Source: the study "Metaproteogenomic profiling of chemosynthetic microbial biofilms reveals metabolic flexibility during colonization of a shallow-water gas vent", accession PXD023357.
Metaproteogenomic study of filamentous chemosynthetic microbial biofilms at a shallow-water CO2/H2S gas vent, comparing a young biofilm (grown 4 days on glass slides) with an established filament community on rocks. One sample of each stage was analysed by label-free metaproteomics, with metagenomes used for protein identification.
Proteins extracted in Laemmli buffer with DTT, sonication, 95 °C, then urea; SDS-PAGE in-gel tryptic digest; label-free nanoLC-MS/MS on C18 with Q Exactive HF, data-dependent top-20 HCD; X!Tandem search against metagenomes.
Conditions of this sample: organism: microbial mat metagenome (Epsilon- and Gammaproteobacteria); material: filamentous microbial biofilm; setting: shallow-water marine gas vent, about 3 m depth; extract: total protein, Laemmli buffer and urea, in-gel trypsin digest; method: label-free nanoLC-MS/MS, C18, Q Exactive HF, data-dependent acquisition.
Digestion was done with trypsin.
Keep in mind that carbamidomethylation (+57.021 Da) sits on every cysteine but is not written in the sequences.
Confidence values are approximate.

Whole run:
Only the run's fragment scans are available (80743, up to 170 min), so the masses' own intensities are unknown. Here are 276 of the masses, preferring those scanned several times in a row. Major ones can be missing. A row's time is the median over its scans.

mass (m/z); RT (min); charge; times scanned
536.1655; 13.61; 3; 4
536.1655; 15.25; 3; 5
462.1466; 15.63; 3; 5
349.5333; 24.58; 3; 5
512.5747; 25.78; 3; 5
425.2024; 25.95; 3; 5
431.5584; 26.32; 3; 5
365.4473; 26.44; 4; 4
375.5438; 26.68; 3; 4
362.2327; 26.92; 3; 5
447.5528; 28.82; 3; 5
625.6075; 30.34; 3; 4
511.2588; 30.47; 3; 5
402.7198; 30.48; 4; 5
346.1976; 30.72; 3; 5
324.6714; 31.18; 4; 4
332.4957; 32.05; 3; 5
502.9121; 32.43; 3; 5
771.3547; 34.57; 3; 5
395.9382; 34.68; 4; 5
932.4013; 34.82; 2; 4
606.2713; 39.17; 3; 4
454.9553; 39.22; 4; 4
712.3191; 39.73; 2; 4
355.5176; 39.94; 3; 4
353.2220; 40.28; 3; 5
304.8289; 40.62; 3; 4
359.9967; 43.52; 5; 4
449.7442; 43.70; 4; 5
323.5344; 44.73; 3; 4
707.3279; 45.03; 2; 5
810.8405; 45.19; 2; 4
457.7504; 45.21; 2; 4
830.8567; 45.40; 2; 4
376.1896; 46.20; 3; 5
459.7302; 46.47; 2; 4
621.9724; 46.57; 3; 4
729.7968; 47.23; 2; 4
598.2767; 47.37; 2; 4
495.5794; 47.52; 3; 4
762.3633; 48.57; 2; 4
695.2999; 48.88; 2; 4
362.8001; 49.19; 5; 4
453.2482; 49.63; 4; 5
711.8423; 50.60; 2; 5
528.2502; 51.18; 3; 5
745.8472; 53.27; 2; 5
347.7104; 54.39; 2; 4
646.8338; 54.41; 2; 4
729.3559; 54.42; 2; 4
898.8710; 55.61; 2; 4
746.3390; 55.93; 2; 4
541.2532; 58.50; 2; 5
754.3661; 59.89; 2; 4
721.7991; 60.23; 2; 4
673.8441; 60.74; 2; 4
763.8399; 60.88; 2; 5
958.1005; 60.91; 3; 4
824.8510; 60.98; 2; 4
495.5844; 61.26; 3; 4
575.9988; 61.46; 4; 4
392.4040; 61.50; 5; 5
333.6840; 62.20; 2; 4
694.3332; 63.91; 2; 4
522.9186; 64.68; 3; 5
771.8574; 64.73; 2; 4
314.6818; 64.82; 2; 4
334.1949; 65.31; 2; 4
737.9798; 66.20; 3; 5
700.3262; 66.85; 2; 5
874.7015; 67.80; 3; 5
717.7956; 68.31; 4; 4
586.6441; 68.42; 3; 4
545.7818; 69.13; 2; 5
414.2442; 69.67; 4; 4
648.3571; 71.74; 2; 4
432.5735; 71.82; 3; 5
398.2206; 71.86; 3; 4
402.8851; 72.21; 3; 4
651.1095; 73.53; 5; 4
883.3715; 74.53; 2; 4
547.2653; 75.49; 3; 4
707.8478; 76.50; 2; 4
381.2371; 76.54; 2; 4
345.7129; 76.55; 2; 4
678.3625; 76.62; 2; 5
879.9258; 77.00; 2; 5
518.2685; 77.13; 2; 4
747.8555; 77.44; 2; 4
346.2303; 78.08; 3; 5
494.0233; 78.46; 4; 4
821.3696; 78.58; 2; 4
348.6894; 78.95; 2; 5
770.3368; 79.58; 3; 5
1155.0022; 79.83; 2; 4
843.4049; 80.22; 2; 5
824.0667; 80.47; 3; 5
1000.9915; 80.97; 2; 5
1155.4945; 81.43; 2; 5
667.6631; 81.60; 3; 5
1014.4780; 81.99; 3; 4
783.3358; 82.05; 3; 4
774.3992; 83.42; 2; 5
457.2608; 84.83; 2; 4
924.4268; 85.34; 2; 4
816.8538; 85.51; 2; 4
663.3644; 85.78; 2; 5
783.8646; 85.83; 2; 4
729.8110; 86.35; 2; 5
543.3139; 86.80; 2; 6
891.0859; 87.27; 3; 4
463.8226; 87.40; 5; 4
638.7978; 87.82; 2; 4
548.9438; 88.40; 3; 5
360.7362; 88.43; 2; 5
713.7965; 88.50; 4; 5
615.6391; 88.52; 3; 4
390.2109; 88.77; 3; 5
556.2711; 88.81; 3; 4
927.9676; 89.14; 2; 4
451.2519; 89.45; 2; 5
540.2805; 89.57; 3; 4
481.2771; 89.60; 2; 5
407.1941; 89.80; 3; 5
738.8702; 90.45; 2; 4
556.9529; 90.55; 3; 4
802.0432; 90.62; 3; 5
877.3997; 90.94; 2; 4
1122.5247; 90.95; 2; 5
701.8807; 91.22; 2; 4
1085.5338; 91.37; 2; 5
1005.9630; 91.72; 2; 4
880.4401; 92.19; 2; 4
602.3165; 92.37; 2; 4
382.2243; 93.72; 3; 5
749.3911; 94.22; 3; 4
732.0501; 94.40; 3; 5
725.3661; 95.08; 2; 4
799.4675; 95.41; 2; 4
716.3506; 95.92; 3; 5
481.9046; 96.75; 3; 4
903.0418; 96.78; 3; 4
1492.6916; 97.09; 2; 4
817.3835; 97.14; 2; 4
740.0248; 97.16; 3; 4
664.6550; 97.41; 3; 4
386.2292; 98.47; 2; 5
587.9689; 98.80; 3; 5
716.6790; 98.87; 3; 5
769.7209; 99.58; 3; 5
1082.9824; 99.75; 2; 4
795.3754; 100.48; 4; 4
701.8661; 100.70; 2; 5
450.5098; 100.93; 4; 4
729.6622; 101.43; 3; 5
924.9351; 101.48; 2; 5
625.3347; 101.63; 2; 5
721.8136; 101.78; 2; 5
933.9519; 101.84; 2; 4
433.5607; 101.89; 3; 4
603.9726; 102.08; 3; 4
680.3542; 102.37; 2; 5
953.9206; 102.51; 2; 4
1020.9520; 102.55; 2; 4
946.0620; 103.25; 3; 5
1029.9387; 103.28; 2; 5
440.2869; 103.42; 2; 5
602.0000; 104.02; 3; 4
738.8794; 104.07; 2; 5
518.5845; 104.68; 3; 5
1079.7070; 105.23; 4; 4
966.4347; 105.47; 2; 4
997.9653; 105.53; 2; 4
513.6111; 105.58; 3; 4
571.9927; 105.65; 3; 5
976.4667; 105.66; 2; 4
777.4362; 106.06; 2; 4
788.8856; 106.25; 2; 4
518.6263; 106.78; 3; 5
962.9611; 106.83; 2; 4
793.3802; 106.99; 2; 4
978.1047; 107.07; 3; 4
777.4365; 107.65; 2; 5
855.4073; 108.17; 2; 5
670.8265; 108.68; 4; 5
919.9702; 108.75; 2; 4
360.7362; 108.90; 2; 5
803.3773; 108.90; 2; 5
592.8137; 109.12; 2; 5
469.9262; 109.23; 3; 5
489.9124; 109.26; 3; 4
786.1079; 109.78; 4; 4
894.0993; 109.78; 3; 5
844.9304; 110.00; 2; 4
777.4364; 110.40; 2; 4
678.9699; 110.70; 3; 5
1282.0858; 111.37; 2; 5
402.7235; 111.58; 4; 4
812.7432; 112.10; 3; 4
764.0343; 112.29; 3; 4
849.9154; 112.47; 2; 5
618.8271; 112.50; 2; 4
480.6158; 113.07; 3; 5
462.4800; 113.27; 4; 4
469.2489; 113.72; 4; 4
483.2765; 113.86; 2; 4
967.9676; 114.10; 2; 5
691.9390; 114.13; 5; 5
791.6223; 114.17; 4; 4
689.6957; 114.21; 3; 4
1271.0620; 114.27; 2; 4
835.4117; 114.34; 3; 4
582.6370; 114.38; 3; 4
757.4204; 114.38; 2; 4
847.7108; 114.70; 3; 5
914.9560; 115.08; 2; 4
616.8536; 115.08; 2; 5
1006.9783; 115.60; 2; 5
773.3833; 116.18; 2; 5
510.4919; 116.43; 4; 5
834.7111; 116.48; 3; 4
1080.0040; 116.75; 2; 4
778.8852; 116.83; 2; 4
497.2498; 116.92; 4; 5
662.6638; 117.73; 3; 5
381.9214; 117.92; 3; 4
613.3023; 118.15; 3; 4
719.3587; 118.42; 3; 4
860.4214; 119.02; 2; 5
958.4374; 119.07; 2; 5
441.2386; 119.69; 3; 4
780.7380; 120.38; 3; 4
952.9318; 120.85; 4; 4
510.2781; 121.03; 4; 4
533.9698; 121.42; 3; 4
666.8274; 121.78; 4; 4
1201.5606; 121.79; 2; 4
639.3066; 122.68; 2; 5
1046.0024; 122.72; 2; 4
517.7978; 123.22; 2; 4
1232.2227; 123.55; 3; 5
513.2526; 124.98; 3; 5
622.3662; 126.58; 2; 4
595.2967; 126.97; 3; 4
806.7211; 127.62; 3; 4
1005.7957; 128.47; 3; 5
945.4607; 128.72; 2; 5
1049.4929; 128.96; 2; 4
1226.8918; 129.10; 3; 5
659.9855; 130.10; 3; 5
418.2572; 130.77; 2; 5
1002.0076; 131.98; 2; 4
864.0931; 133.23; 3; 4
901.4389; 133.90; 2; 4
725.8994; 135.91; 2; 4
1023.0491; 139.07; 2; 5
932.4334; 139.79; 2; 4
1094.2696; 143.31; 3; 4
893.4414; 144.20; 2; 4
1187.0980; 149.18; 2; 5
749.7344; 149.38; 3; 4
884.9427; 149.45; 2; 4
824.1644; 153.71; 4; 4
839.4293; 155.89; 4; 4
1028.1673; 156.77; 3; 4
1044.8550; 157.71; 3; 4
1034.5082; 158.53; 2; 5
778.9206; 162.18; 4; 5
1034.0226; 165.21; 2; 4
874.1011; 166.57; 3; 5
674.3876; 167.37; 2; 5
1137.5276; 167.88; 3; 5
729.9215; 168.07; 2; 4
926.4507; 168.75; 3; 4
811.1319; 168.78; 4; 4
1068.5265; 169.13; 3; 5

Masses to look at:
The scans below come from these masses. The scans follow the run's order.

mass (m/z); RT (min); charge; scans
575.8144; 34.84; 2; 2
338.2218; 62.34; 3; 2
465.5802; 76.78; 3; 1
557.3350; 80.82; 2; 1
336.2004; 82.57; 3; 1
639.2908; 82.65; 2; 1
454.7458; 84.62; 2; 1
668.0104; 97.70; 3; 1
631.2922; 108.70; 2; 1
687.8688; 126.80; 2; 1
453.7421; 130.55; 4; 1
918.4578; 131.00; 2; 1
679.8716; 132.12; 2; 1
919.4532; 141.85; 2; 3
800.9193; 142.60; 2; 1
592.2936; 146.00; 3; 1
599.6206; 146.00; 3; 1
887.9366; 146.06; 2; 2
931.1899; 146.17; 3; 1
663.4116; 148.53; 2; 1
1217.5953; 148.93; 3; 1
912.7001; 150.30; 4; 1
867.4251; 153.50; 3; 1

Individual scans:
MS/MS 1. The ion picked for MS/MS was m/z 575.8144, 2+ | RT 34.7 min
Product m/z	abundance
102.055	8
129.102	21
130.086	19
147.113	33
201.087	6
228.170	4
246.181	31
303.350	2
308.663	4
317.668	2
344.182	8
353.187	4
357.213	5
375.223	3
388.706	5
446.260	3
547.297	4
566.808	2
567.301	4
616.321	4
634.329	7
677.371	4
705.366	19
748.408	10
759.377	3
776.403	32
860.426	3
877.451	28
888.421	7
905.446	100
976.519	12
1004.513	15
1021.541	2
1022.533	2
Explained peaks:
905.45	b8+
147.11	y1+
776.40	b7+
246.18	y2+
877.45	a8+
129.10	y1-H2O+
130.09	y1-NH3+
705.37	b6+
1004.51	b9+
976.52	a9+
748.41	a7+
344.18	b6-H2O++
102.06	Imm-E
634.33	b5+
888.42	b8-NH3+
201.09	int(AE)
357.21	y3-H2O+
388.71	b7++
567.30	parent-NH3++
308.66	b5-H2O++
353.19	b6++
228.17	y2-H2O+
616.32	b5-H2O+
677.37	a6+
547.30	b4+
446.26	y4+
375.22	y3+
759.38	b7-NH3+
566.81	parent-H2O++
317.67	b5++
Likeliest peptide: RVYQSAAEVK - almost certain

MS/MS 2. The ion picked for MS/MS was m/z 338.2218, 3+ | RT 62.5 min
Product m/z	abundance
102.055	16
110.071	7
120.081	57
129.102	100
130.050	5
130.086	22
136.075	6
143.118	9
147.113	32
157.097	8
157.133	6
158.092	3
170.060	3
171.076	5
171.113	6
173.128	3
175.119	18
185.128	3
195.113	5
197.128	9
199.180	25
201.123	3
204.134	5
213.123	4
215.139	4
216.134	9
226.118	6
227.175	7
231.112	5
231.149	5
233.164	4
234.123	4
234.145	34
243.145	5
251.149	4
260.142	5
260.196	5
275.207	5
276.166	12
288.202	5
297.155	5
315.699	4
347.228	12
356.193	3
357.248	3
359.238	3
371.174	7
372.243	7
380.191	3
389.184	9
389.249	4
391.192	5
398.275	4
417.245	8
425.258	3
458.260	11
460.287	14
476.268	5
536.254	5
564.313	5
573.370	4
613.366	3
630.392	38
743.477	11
Explained peaks:
129.10	a2+
630.39	y6+
147.11	y1+
130.09	y1-NH3+
460.29	y4+
743.48	y7+
157.10	b2+
372.24	y7++
275.21	y2+
389.25	y3+
315.70	y6++
573.37	y5+
425.26	b9-NH3++
356.19	int(GIAN)
613.37	y6-NH3+
Likeliest peptide: GVILGIANKK - almost certain

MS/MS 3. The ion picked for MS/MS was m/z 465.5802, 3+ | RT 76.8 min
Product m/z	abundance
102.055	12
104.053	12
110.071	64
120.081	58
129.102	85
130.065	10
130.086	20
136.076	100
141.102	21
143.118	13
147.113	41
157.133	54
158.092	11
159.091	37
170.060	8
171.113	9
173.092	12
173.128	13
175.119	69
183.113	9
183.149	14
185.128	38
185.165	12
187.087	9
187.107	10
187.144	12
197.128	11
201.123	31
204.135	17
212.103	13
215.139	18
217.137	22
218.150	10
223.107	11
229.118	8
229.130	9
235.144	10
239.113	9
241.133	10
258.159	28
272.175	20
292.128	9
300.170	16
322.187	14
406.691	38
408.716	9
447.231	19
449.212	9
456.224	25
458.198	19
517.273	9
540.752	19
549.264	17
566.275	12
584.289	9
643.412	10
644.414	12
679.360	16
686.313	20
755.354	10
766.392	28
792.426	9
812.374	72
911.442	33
Explained peaks:
812.37	y8+
175.12	y1+
110.07	Imm-H
157.13	a2+
406.69	y8++
185.13	b2+
159.09	Imm-W
911.44	y9+
456.22	y9++
540.75	y10-NH3++
447.23	y4+
549.26	y10++
566.28	y5-H2O+
158.09	y1-NH3+
755.35	y7+
584.29	y5+
229.13	y2-NH3+
Likeliest peptide: LAIWVGGNHSNAR - almost certain

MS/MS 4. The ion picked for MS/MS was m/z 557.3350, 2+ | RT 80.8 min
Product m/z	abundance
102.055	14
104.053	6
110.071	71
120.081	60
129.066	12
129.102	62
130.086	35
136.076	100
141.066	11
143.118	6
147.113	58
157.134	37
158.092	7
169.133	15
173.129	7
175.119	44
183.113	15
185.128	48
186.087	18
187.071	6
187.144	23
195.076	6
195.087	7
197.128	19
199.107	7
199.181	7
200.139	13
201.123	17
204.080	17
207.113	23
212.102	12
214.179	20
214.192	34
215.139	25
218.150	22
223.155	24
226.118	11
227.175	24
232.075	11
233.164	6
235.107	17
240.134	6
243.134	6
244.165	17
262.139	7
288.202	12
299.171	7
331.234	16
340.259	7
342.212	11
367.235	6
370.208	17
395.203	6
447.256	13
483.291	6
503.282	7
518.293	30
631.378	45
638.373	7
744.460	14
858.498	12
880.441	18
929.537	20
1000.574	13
Explained peaks:
129.10	y1-H2O+
147.11	y1+
185.13	b2+
631.38	y6+
157.13	a2+
130.09	y1-NH3+
518.29	y5+
218.15	y2+
929.54	y9+
201.12	y2-NH3+
370.21	b4+
744.46	y7+
200.14	y2-H2O+
447.26	y4+
1000.57	y10+
858.50	y8+
342.21	a4+
299.17	int(ANI)
483.29	b5+
Likeliest peptide: IAANILAQTAK - almost certain

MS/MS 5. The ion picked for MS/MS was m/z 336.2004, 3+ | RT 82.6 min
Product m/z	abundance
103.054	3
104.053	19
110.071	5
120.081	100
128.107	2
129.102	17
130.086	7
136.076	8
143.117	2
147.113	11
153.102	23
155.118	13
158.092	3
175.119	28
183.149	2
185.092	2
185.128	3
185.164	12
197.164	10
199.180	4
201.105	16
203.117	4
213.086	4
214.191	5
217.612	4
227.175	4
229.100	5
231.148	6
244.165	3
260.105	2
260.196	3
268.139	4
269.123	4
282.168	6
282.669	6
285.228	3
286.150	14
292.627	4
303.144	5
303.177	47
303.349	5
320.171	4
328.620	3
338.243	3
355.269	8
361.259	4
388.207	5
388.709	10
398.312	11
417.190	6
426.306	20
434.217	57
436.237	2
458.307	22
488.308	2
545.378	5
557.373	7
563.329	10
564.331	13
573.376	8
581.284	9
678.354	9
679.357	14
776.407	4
Explained peaks:
120.08	Imm-F
434.22	y3+
303.18	y2+
175.12	y1+
426.31	b4+
104.05	Imm-M
286.15	y2-NH3+
398.31	a4+
581.28	y4+
355.27	b3+
573.38	b5+
417.19	y3-NH3+
214.19	a2+
545.38	a5+
199.18	int(IL-CO)
227.18	int(IL)
217.61	y3++
158.09	y1-NH3+
338.24	b3-NH3+
185.13	int(LA)
260.11	int(MQ)
Likeliest peptide: KILAFMQR - almost certain

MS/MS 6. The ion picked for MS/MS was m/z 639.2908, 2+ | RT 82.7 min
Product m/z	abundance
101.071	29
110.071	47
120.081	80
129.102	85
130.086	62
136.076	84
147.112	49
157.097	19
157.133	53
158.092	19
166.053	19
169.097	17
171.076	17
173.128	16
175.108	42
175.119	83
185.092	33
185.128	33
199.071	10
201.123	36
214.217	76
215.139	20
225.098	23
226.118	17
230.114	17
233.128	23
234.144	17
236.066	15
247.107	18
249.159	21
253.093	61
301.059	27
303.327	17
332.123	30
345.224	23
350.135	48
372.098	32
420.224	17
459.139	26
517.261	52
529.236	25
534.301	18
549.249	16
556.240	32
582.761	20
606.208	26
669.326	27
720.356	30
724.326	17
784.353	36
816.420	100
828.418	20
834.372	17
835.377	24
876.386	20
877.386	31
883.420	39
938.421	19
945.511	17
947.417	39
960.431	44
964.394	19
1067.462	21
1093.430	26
Explained peaks:
129.10	y1-H2O+
136.08	Imm-Y
120.08	Imm-F
130.09	y1-NH3+
147.11	y1+
175.11	a2+
883.42	y7-CH4SO+
947.42	y7+
784.35	y6+
185.09	b2-H2O+
556.24	y4+
720.36	y6-CH4SO+
101.07	Imm-Q
669.33	y5+
529.24	y8-H2O++
1067.46	b9-CH4SO+
Likeliest peptide: TTQYDIDM(+15.99)FK - almost certain

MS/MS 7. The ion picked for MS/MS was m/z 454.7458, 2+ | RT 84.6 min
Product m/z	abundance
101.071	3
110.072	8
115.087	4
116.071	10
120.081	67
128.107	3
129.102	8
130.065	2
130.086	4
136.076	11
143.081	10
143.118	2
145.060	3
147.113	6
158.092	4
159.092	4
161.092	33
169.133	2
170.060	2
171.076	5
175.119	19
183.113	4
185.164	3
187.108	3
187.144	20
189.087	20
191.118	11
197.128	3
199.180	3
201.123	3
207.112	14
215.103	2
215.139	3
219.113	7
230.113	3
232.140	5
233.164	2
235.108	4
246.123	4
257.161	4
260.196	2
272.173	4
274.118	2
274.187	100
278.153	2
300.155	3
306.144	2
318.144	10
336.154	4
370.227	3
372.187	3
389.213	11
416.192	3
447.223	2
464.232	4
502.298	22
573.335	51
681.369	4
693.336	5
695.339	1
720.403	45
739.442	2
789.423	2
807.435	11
Explained peaks:
274.19	y2+
120.08	Imm-F
573.34	y5+
720.40	y6+
161.09	a2+
502.30	y4+
189.09	b2+
175.12	y1+
207.11	int(SF-CO)
389.21	y3+
191.12	int(FA-CO)
807.44	y7+
318.14	b3-H2O+
219.11	int(FA)
171.08	b2-H2O+
158.09	y1-NH3+
257.16	y2-NH3+
235.11	int(SF)
336.15	b3+
372.19	y3-NH3+
300.16	int(AID)
187.11	int(DV-CO)
215.10	int(DV)
789.42	y7-H2O+
447.22	int(FAID)
306.14	int(SFA)
Likeliest peptide: TSFAIDVR - almost certain

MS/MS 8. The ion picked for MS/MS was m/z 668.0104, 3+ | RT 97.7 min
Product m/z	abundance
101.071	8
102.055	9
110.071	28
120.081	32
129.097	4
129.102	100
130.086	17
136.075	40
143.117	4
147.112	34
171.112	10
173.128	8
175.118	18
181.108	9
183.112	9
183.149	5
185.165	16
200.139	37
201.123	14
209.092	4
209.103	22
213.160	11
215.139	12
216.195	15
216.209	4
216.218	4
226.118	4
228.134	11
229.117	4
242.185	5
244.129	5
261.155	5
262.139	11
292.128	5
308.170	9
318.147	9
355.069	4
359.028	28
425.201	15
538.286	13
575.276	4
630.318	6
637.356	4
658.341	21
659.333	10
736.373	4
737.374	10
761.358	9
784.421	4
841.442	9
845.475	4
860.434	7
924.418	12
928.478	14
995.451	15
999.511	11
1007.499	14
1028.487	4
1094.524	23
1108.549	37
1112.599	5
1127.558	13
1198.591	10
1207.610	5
Explained peaks:
129.10	y1-H2O+
136.08	Imm-Y
147.11	y1+
120.08	Imm-F
130.09	y1-NH3+
425.20	y3+
928.48	y8+
538.29	y4+
262.14	y2+
999.51	y9+
102.06	Imm-E
841.44	y7+
630.32	y16+++
242.19	b2+
244.13	y2-H2O+
1112.60	y10+
292.13	int(SGF)
637.36	y5+
784.42	y6+
Likeliest peptide: IKDEM(+15.99)KELASGFVIYDK - almost certain

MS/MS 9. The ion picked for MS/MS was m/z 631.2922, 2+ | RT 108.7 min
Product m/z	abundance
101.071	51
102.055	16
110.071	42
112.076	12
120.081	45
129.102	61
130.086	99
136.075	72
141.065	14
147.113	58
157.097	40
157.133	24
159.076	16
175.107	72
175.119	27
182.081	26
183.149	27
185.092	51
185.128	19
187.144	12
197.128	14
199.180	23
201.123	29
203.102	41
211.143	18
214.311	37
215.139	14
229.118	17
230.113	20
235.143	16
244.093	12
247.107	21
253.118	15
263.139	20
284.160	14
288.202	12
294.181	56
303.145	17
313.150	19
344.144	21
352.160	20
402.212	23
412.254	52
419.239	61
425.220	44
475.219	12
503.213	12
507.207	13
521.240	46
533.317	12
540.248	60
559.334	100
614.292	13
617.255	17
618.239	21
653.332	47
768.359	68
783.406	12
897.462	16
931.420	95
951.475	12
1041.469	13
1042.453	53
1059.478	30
Against scan 6, this peptide measures about 16.00 Da lighter. Recurring here: that scan's y1+. Moved by the same mass: scan 6's y4+ to 540.25, y5+ to 653.33, y6+ to 768.36, y7+ to 931.42.
Explained peaks:
130.09	y1-NH3+
931.42	y7+
175.11	a2+
136.08	Imm-Y
768.36	y6+
129.10	y1-H2O+
540.25	y4+
147.11	y1+
294.18	y2+
1042.45	y8-NH3+
185.09	b2-H2O+
101.07	Imm-Q
653.33	y5+
521.24	y8-H2O++
120.08	Imm-F
425.22	y3+
203.10	b2+
1059.48	y8+
201.12	int(DI-CO)
344.14	int(DID)
230.11	int(TQ)
313.15	b3-H2O+
229.12	int(DI)
1041.47	y8-H2O+
507.21	int(YDID)
Likeliest peptide: TTQYDIDMFK - almost certain

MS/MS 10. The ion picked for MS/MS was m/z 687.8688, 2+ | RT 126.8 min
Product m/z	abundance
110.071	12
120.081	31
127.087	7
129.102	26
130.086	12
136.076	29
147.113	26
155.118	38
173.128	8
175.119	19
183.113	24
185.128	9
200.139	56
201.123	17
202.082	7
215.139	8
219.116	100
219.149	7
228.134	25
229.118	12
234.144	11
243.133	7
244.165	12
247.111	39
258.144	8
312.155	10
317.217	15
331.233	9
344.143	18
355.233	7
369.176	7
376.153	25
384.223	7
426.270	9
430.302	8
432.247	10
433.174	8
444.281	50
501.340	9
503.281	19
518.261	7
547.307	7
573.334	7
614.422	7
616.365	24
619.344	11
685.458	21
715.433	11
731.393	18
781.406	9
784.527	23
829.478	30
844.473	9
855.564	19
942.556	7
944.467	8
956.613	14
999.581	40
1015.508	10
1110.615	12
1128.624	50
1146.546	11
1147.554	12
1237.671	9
Explained peaks:
219.12	a2+
1128.62	y11+
999.58	y10+
247.11	b2+
829.48	y8+
129.10	y1-H2O+
147.11	y1+
376.15	b3+
616.37	y6+
183.11	b2-CH4SO+
503.28	y5+
317.22	y3+
130.09	y1-NH3+
1110.62	y11-H2O+
715.43	y7+
432.25	y4+
312.16	b3-CH4SO+
433.17	b4+
384.22	int(GINV)
369.18	b4-CH4SO+
942.56	y9+
Likeliest peptide: M(+15.99)VEGINVLADAVK - almost certain

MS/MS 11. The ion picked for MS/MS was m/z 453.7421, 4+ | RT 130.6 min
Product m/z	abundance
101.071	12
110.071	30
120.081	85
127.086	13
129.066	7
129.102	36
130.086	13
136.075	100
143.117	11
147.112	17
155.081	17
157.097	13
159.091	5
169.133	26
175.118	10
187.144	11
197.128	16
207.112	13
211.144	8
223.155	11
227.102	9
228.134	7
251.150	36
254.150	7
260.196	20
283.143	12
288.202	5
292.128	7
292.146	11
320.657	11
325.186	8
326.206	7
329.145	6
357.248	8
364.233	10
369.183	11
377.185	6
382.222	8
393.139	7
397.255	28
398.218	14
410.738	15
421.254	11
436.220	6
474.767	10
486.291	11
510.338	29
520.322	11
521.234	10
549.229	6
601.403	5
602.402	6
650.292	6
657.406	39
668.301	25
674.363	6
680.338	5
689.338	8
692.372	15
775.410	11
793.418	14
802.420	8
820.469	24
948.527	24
Explained peaks:
136.08	Imm-Y
120.08	Imm-F
657.41	y5+
129.10	y1-H2O+
251.15	int(LH)
110.07	Imm-H
510.34	y4+
397.26	y3+
169.13	int(PV-CO)
668.30	b6+
948.53	y8+
820.47	y6+
260.20	y2+
155.08	int(GP)
147.11	y1+
197.13	int(PV)
410.74	y6++
398.22	int(FLH)
127.09	int(GP-CO)
130.09	y1-NH3+
157.10	int(VG)
101.07	int(GA-CO)
223.16	int(LH-CO)
474.77	y8++
364.23	int(LHL)
325.19	int(PVGA)
382.22	y10+++
292.13	int(GAY)
254.15	int(GPV)
393.14	int(DGYG)
129.07	int(GA)
228.13	int(VGA)
650.29	b6-H2O+
674.36	y12-NH3++
Likeliest peptide: FKDGYGPVGAYFLHLK - almost certain

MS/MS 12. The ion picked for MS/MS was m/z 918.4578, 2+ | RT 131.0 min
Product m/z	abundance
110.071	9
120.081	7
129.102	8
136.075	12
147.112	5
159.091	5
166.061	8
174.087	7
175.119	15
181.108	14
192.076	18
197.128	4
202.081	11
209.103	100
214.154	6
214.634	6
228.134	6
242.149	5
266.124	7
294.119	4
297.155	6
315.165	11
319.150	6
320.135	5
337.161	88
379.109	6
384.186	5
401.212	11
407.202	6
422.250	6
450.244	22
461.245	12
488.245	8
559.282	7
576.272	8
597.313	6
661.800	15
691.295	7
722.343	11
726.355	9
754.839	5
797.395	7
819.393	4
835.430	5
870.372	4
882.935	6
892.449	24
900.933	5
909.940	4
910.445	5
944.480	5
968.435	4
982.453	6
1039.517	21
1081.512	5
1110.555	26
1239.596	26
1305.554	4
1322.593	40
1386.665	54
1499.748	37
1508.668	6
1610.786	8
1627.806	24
Explained peaks:
209.10	b2+
337.16	b3+
1386.67	y12+
1499.75	y13+
1110.56	y10+
1239.60	y11+
892.45	y8+
1627.81	y14+
450.24	b4+
1039.52	y9+
175.12	y1+
181.11	a2+
136.08	Imm-Y
722.34	y6+
401.21	y3+
110.07	Imm-H
726.36	b6+
1610.79	y14-NH3+
488.25	y4+
797.40	b7+
559.28	y5+
266.12	int(HQ)
120.08	Imm-F
319.15	b3-H2O+
214.15	int(QI-CO)
597.31	b5+
882.94	y15++
422.25	a4+
320.14	b3-NH3+
384.19	y3-NH3+
835.43	y7+
242.15	int(QI)
910.45	parent-NH3++ iso1
909.94	parent-NH3++
Likeliest peptide: AHQIFEAFGLYASPER - almost certain

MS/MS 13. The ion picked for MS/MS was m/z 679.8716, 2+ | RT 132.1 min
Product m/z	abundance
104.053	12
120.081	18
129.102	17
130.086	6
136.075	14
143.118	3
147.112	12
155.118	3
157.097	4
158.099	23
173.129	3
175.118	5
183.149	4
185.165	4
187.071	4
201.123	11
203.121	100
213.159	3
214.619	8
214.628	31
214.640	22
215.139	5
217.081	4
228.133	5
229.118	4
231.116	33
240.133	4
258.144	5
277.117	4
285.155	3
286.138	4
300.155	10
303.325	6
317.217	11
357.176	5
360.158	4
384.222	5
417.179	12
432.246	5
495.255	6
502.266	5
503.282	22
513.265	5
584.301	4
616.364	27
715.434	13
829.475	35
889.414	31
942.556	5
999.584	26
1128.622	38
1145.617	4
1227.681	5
Relative to scan 10, the neutral mass is about 15.99 Da lighter. Shared peaks include scan 10's y4+, y5+, y6+, y7+, y8+, y9+, y10+ and y11+. Moved by the same mass: that scan's b2+ to 231.12, b3+ to 360.16, b4+ to 417.18.
Explained peaks:
203.12	a2+
1128.62	y11+
829.48	y8+
231.12	b2+
616.36	y6+
999.58	y10+
503.28	y5+
129.10	y1-H2O+
715.43	y7+
417.18	b4+
104.05	Imm-M
147.11	y1+
201.12	int(VE-CO)
317.22	y3+
300.16	int(EGI)
130.09	y1-NH3+
432.25	y4+
1227.68	y12+
942.56	y9+
357.18	int(ADAV)
384.22	int(GINV)
228.13	int(IN)
185.17	int(VL-CO)
229.12	int(VE)
187.07	int(EG)
286.14	int(VEG)
360.16	b3+
285.16	int(GIN)
213.16	int(VL)
Likeliest peptide: MVEGINVLADAVK - almost certain

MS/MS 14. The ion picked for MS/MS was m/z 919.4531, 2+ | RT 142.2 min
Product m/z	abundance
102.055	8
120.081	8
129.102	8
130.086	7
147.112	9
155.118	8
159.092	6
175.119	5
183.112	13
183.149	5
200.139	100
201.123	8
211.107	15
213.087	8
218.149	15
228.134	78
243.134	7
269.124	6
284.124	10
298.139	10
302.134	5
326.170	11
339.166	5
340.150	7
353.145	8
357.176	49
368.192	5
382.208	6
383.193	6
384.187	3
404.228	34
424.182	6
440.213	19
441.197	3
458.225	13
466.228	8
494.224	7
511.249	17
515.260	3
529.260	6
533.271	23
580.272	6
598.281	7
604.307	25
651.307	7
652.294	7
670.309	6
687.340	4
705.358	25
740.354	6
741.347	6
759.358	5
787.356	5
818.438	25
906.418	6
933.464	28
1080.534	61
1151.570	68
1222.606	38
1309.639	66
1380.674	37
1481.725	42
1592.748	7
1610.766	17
Explained peaks: none made
Likeliest peptide: no confident match

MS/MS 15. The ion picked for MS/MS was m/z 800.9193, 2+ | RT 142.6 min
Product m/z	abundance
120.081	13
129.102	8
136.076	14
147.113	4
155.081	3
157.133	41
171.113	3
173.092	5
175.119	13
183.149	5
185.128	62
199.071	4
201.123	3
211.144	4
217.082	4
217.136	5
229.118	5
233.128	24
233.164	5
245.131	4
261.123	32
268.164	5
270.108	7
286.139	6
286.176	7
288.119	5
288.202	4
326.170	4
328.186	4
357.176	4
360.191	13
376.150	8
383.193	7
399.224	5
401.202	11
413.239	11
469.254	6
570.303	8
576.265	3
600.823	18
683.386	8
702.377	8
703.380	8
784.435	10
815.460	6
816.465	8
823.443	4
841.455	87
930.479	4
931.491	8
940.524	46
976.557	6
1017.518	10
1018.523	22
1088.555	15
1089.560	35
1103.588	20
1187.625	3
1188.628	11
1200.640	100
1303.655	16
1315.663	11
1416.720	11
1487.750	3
Explained peaks:
1200.64	y10+
841.46	y7+
185.13	b2+
940.52	y8+
157.13	a2+
261.12	int(P(+15.99)F)
233.13	int(P(+15.99)F-CO)
600.82	y10++
175.12	y1+
120.08	Imm-F
360.19	int(P(+15.99)FV)
401.20	b4+
1315.66	y11+
1416.72	y12+
784.44	y6+
376.15	int(DP(+15.99)F)
683.39	y5+
570.30	y4+
286.18	b3+
270.11	int(ATD-H2O)
383.19	b4-H2O+
469.25	y3+
288.12	int(ATD)
268.16	b3-H2O+
173.09	int(AT)
217.08	int(TD)
199.07	int(TD-H2O)
823.44	y7-H2O+
1487.75	y13+
155.08	int(AT-H2O)
Likeliest peptide: IATDP(+15.99)FVGTLTFFR - less likely

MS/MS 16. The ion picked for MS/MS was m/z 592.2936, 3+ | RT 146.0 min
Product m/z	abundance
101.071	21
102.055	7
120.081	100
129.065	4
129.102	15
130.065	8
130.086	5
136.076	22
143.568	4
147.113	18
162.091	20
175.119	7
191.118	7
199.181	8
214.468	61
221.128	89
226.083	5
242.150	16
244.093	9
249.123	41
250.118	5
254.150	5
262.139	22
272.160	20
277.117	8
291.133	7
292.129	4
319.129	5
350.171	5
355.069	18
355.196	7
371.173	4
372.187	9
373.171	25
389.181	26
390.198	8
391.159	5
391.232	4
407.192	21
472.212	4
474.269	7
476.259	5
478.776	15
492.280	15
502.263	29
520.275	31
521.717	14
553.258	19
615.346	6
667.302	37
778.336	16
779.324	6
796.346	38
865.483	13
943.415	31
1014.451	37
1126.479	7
Explained peaks:
120.08	Imm-F
221.13	a2+
249.12	b2+
796.35	y6+
1014.45	y8+
667.30	y5+
943.42	y7+
520.28	b5+
502.26	b5-H2O+
389.18	b4-H2O+
373.17	y3-NH3+
262.14	y2+
136.08	Imm-Y
407.19	b4+
101.07	Imm-Q
272.16	int(TGI)
553.26	y4+
147.11	y1+
242.15	int(IQ)
778.34	y6-H2O+
492.28	a5+
129.10	y1-H2O+
372.19	y3-H2O+
244.09	int(EN)
390.20	y3+
277.12	int(FE)
102.06	Imm-E
615.35	b6-H2O+
779.32	y6-NH3+
130.09	y1-NH3+
350.17	b3+
391.16	int(FEN)
254.15	int(TGI-H2O)
226.08	int(EN-H2O)
292.13	int(YQ)
472.21	y7++
Likeliest peptide: TFTGIIQAFENYQDK - almost certain

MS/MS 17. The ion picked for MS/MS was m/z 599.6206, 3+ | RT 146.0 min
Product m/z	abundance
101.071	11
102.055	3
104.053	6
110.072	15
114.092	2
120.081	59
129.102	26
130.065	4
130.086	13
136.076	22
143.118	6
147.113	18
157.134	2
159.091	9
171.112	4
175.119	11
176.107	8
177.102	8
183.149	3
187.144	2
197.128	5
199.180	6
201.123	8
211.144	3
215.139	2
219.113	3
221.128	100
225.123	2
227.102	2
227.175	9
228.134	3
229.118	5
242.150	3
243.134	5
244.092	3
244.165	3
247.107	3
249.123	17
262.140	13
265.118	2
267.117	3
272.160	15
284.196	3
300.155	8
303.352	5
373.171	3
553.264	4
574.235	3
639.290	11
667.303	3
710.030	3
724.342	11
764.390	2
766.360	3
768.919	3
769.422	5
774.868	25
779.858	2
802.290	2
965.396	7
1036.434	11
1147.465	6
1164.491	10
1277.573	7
Against scan 16, this peptide measures about 21.98 Da heavier. Recurring here: that scan's b2+, y1+, y2+, y4+ and y5+. Shifted by that mass: scan 16's y7+ to 965.40, y8+ to 1036.43.
Explained peaks:
221.13	a2+
120.08	Imm-F
129.10	y1-H2O+
774.87	y13++
136.08	Imm-Y
147.11	y1+
249.12	b2+
272.16	int(TGI)
130.09	y1-NH3+
262.14	y2+
724.34	y12++
101.07	Imm-Q
639.29	y10++
1036.43	y8+
1164.49	y9+
227.18	int(II)
1277.57	y10+
965.40	y7+
199.18	int(II-CO)
1147.47	y9-NH3+
143.12	int(GI-CO)
171.11	int(GI)
553.26	y4+
373.17	y3-NH3+
574.24	y9-NH3++
242.15	int(IQ)
244.09	int(QD)
667.30	y5+
766.36	y13-NH3++
284.20	int(GII)
219.11	int(AF)
Likeliest peptide: TFTGIIQAFENYQDK plus a sodium ion in place of a proton (+21.982 Da), site not determined - highly likely

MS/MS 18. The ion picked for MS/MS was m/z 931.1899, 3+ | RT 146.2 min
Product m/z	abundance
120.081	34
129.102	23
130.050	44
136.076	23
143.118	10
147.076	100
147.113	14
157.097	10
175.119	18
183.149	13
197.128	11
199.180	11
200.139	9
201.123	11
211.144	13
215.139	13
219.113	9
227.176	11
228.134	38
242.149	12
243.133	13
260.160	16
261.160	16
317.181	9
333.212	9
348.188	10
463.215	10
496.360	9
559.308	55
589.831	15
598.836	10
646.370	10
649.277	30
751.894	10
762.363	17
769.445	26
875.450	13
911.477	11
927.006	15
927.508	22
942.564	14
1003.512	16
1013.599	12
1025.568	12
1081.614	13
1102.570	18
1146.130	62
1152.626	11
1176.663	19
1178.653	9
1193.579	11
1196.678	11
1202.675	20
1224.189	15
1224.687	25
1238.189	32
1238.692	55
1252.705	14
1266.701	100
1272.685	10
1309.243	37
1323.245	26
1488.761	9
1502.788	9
Explained peaks:
147.08	y1+
1266.70	b26++
1146.13	b23++
1238.69	b25++ iso1
130.05	y1-NH3+
1238.19	b25++
1323.25	b27++
927.51	b19++ iso1
1202.68	b24++
260.16	y2+
589.83	b12-H2O++
927.01	b19++
1081.61	b22++
215.14	int(TI)
243.13	y2-NH3+
242.15	y2-H2O+
227.18	b2+
199.18	a2+
197.13	int(PV)
598.84	b12++
646.37	b13-H2O++
317.18	y3+
1178.65	b12-H2O+
496.36	b4+
Likeliest peptide: IILRPASEGTGTIAGGAMRPVLELAGIQ - highly likely

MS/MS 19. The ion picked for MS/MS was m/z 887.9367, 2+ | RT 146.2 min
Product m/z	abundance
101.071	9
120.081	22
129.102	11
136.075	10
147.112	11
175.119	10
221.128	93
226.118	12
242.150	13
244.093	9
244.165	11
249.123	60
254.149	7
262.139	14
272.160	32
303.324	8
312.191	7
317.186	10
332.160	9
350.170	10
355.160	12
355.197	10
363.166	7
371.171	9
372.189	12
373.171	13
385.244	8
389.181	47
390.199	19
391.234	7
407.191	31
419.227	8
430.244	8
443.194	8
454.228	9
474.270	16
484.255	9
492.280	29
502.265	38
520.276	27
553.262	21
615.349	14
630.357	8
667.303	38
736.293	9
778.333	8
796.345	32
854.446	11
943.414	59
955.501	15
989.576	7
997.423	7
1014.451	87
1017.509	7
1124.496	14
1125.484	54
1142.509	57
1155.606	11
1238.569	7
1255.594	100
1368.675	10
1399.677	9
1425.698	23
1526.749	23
Same neutral mass as scan 16, in a different charge state and at about the same time. Shared peaks include that scan's y1+, y2+, y3+, y4+, y5+, y6+, y7+ and y8+.
Explained peaks:
1255.59	y10+
221.13	a2+
1014.45	y8+
249.12	b2+
943.41	y7+
1142.51	y9+
1125.48	y9-NH3+
389.18	b4-H2O+
667.30	y5+
502.27	b5-H2O+
272.16	int(TGI)
796.35	y6+
407.19	b4+
492.28	a5+
520.28	b5+
1425.70	y12+
1526.75	y13+
120.08	Imm-F
553.26	y4+
390.20	y3+
615.35	b6-H2O+
1124.50	y9-H2O+
262.14	y2+
242.15	int(IQ)
373.17	y3-NH3+
372.19	y3-H2O+
129.10	y1-H2O+
147.11	y1+
350.17	b3+
136.08	Imm-Y
1368.68	y11+
332.16	b3-H2O+
244.09	int(EN)
101.07	Imm-Q
385.24	int(TGII)
419.23	int(FTGI)
778.33	y6-H2O+
1238.57	y10-NH3+
254.15	int(TGI-H2O)
997.42	y8-NH3+
Likeliest peptide: TFTGIIQAFENYQDK - almost certain

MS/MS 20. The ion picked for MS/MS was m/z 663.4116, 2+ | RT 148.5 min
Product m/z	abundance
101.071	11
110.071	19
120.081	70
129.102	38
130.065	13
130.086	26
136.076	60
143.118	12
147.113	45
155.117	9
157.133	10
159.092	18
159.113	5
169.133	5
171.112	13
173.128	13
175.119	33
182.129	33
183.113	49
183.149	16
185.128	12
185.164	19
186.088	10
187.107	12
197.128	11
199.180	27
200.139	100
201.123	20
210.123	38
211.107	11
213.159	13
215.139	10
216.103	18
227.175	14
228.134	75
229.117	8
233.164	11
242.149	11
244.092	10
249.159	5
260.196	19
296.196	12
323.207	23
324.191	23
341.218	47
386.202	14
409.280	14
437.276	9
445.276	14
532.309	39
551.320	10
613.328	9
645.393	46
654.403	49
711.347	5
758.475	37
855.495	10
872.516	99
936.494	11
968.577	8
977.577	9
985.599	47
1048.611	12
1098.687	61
Explained peaks:
200.14	a2+
872.52	y8+
228.13	b2+
1098.69	y10+
183.11	int(LS-H2O)
654.40	parent-H2O++
341.22	b3+
985.60	y9+
645.39	y6+
147.11	y1+
532.31	y5+
129.10	y1-H2O+
210.12	b2-H2O+
758.48	y7+
199.18	int(LI-CO)
130.09	y1-NH3+
323.21	b3-H2O+
324.19	b3-NH3+
201.12	int(LS)
260.20	y2+
185.16	int(VL-CO)
445.28	y4+
227.18	int(LI)
386.20	int(LSNA)
173.13	int(LS-CO)
213.16	int(VL)
1048.61	b10-H2O+
185.13	int(AI)
211.11	b2-NH3+
101.07	a1+
551.32	b5-NH3+
855.50	y8-NH3+
186.09	int(NA)
157.13	int(AI-CO)
437.28	b4-NH3+
977.58	b9-H2O+
968.58	y9-NH3+
Likeliest peptide: QVLINLLSNAIK - less likely / QVLLNLLSNAIK - less likely / QVILNILSNAIK - less likely

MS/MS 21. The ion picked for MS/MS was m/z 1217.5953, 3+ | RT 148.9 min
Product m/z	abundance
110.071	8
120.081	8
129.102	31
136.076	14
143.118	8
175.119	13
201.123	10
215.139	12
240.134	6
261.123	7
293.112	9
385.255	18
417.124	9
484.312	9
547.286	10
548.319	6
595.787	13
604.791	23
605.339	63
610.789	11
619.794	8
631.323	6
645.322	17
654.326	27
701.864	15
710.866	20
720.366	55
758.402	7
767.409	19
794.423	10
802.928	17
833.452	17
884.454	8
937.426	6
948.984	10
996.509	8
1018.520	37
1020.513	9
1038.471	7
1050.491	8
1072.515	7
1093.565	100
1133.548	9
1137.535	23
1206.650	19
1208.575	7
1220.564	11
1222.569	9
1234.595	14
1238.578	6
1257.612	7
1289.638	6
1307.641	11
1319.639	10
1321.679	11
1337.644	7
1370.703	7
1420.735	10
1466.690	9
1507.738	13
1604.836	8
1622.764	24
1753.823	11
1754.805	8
Explained peaks:
1093.57	y9+
605.34	y5+
720.37	y6+
1206.65	y10+
385.26	y3+
833.45	y7+
136.08	Imm-Y
1507.74	y13+
175.12	y1+
215.14	a2+
1321.68	y11+
547.29	y9++
484.31	b4+
293.11	int(YE)
996.51	y8+
110.07	Imm-H
261.12	int(PY)
1072.52	b18++
548.32	y4+
Likeliest peptide: ELKLDDLDDHVILAYEM(+15.99)NGEDLPYLN(+0.98)GYPLR - about even / ELKLDDLDDHIVLAYEM(+15.99)NGEDLPYLN(+0.98)GYPLR - less likely

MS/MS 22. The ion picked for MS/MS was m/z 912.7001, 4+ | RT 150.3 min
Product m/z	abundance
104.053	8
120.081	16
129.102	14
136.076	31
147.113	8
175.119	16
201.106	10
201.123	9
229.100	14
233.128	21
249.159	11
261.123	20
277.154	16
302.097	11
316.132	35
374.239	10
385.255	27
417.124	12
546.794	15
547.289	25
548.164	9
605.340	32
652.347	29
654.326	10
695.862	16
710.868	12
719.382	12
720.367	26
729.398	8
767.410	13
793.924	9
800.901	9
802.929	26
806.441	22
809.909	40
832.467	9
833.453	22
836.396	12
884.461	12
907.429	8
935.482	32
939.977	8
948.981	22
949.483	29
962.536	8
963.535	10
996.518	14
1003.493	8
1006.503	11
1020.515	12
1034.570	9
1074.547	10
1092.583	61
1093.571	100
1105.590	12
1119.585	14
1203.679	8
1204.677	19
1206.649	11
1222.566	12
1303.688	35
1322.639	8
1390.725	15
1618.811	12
Explained peaks: none made
Likeliest peptide: not identified

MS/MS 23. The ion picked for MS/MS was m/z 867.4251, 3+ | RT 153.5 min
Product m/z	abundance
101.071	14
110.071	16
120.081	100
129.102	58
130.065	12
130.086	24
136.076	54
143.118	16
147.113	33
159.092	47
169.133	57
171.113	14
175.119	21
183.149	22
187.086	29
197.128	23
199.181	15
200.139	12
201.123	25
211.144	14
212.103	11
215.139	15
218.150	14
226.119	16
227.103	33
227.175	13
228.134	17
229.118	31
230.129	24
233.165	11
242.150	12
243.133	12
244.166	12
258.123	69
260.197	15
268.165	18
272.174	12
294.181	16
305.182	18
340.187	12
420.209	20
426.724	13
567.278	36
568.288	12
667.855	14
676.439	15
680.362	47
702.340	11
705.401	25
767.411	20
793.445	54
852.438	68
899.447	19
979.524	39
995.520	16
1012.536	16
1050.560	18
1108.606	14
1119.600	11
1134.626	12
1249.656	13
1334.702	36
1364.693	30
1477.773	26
Explained peaks: none made
Likeliest peptide: none found

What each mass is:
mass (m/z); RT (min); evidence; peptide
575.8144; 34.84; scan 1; RVYQSAAEVK
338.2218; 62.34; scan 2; GVILGIANKK
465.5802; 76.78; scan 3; LAIWVGGNHSNAR
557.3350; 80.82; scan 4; IAANILAQTAK
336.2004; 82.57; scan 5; KILAFMQR
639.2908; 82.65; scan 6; TTQYDIDM(+15.99)FK
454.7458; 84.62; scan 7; TSFAIDVR
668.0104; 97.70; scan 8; IKDEM(+15.99)KELASGFVIYDK
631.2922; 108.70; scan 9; TTQYDIDMFK
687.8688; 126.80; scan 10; M(+15.99)VEGINVLADAVK
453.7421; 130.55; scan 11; FKDGYGPVGAYFLHLK
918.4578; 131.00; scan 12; AHQIFEAFGLYASPER
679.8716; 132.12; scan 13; MVEGINVLADAVK
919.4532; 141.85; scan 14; unknown
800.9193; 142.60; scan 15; IATDP(+15.99)FVGTLTFFR (only a guess)
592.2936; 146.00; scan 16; TFTGIIQAFENYQDK
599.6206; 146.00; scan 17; TFTGIIQAFENYQDK, carrying a sodium ion in place of a proton (+21.982 Da) at an undetermined site
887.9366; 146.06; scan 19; TFTGIIQAFENYQDK
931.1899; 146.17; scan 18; IILRPASEGTGTIAGGAMRPVLELAGIQ
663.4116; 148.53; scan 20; QVLINLLSNAIK (I or L uncertain)
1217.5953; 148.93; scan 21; ELKLDDLDDHVILAYEM(+15.99)NGEDLPYLN(+0.98)GYPLR (uncertain)
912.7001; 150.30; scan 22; unknown
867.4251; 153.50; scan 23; unknown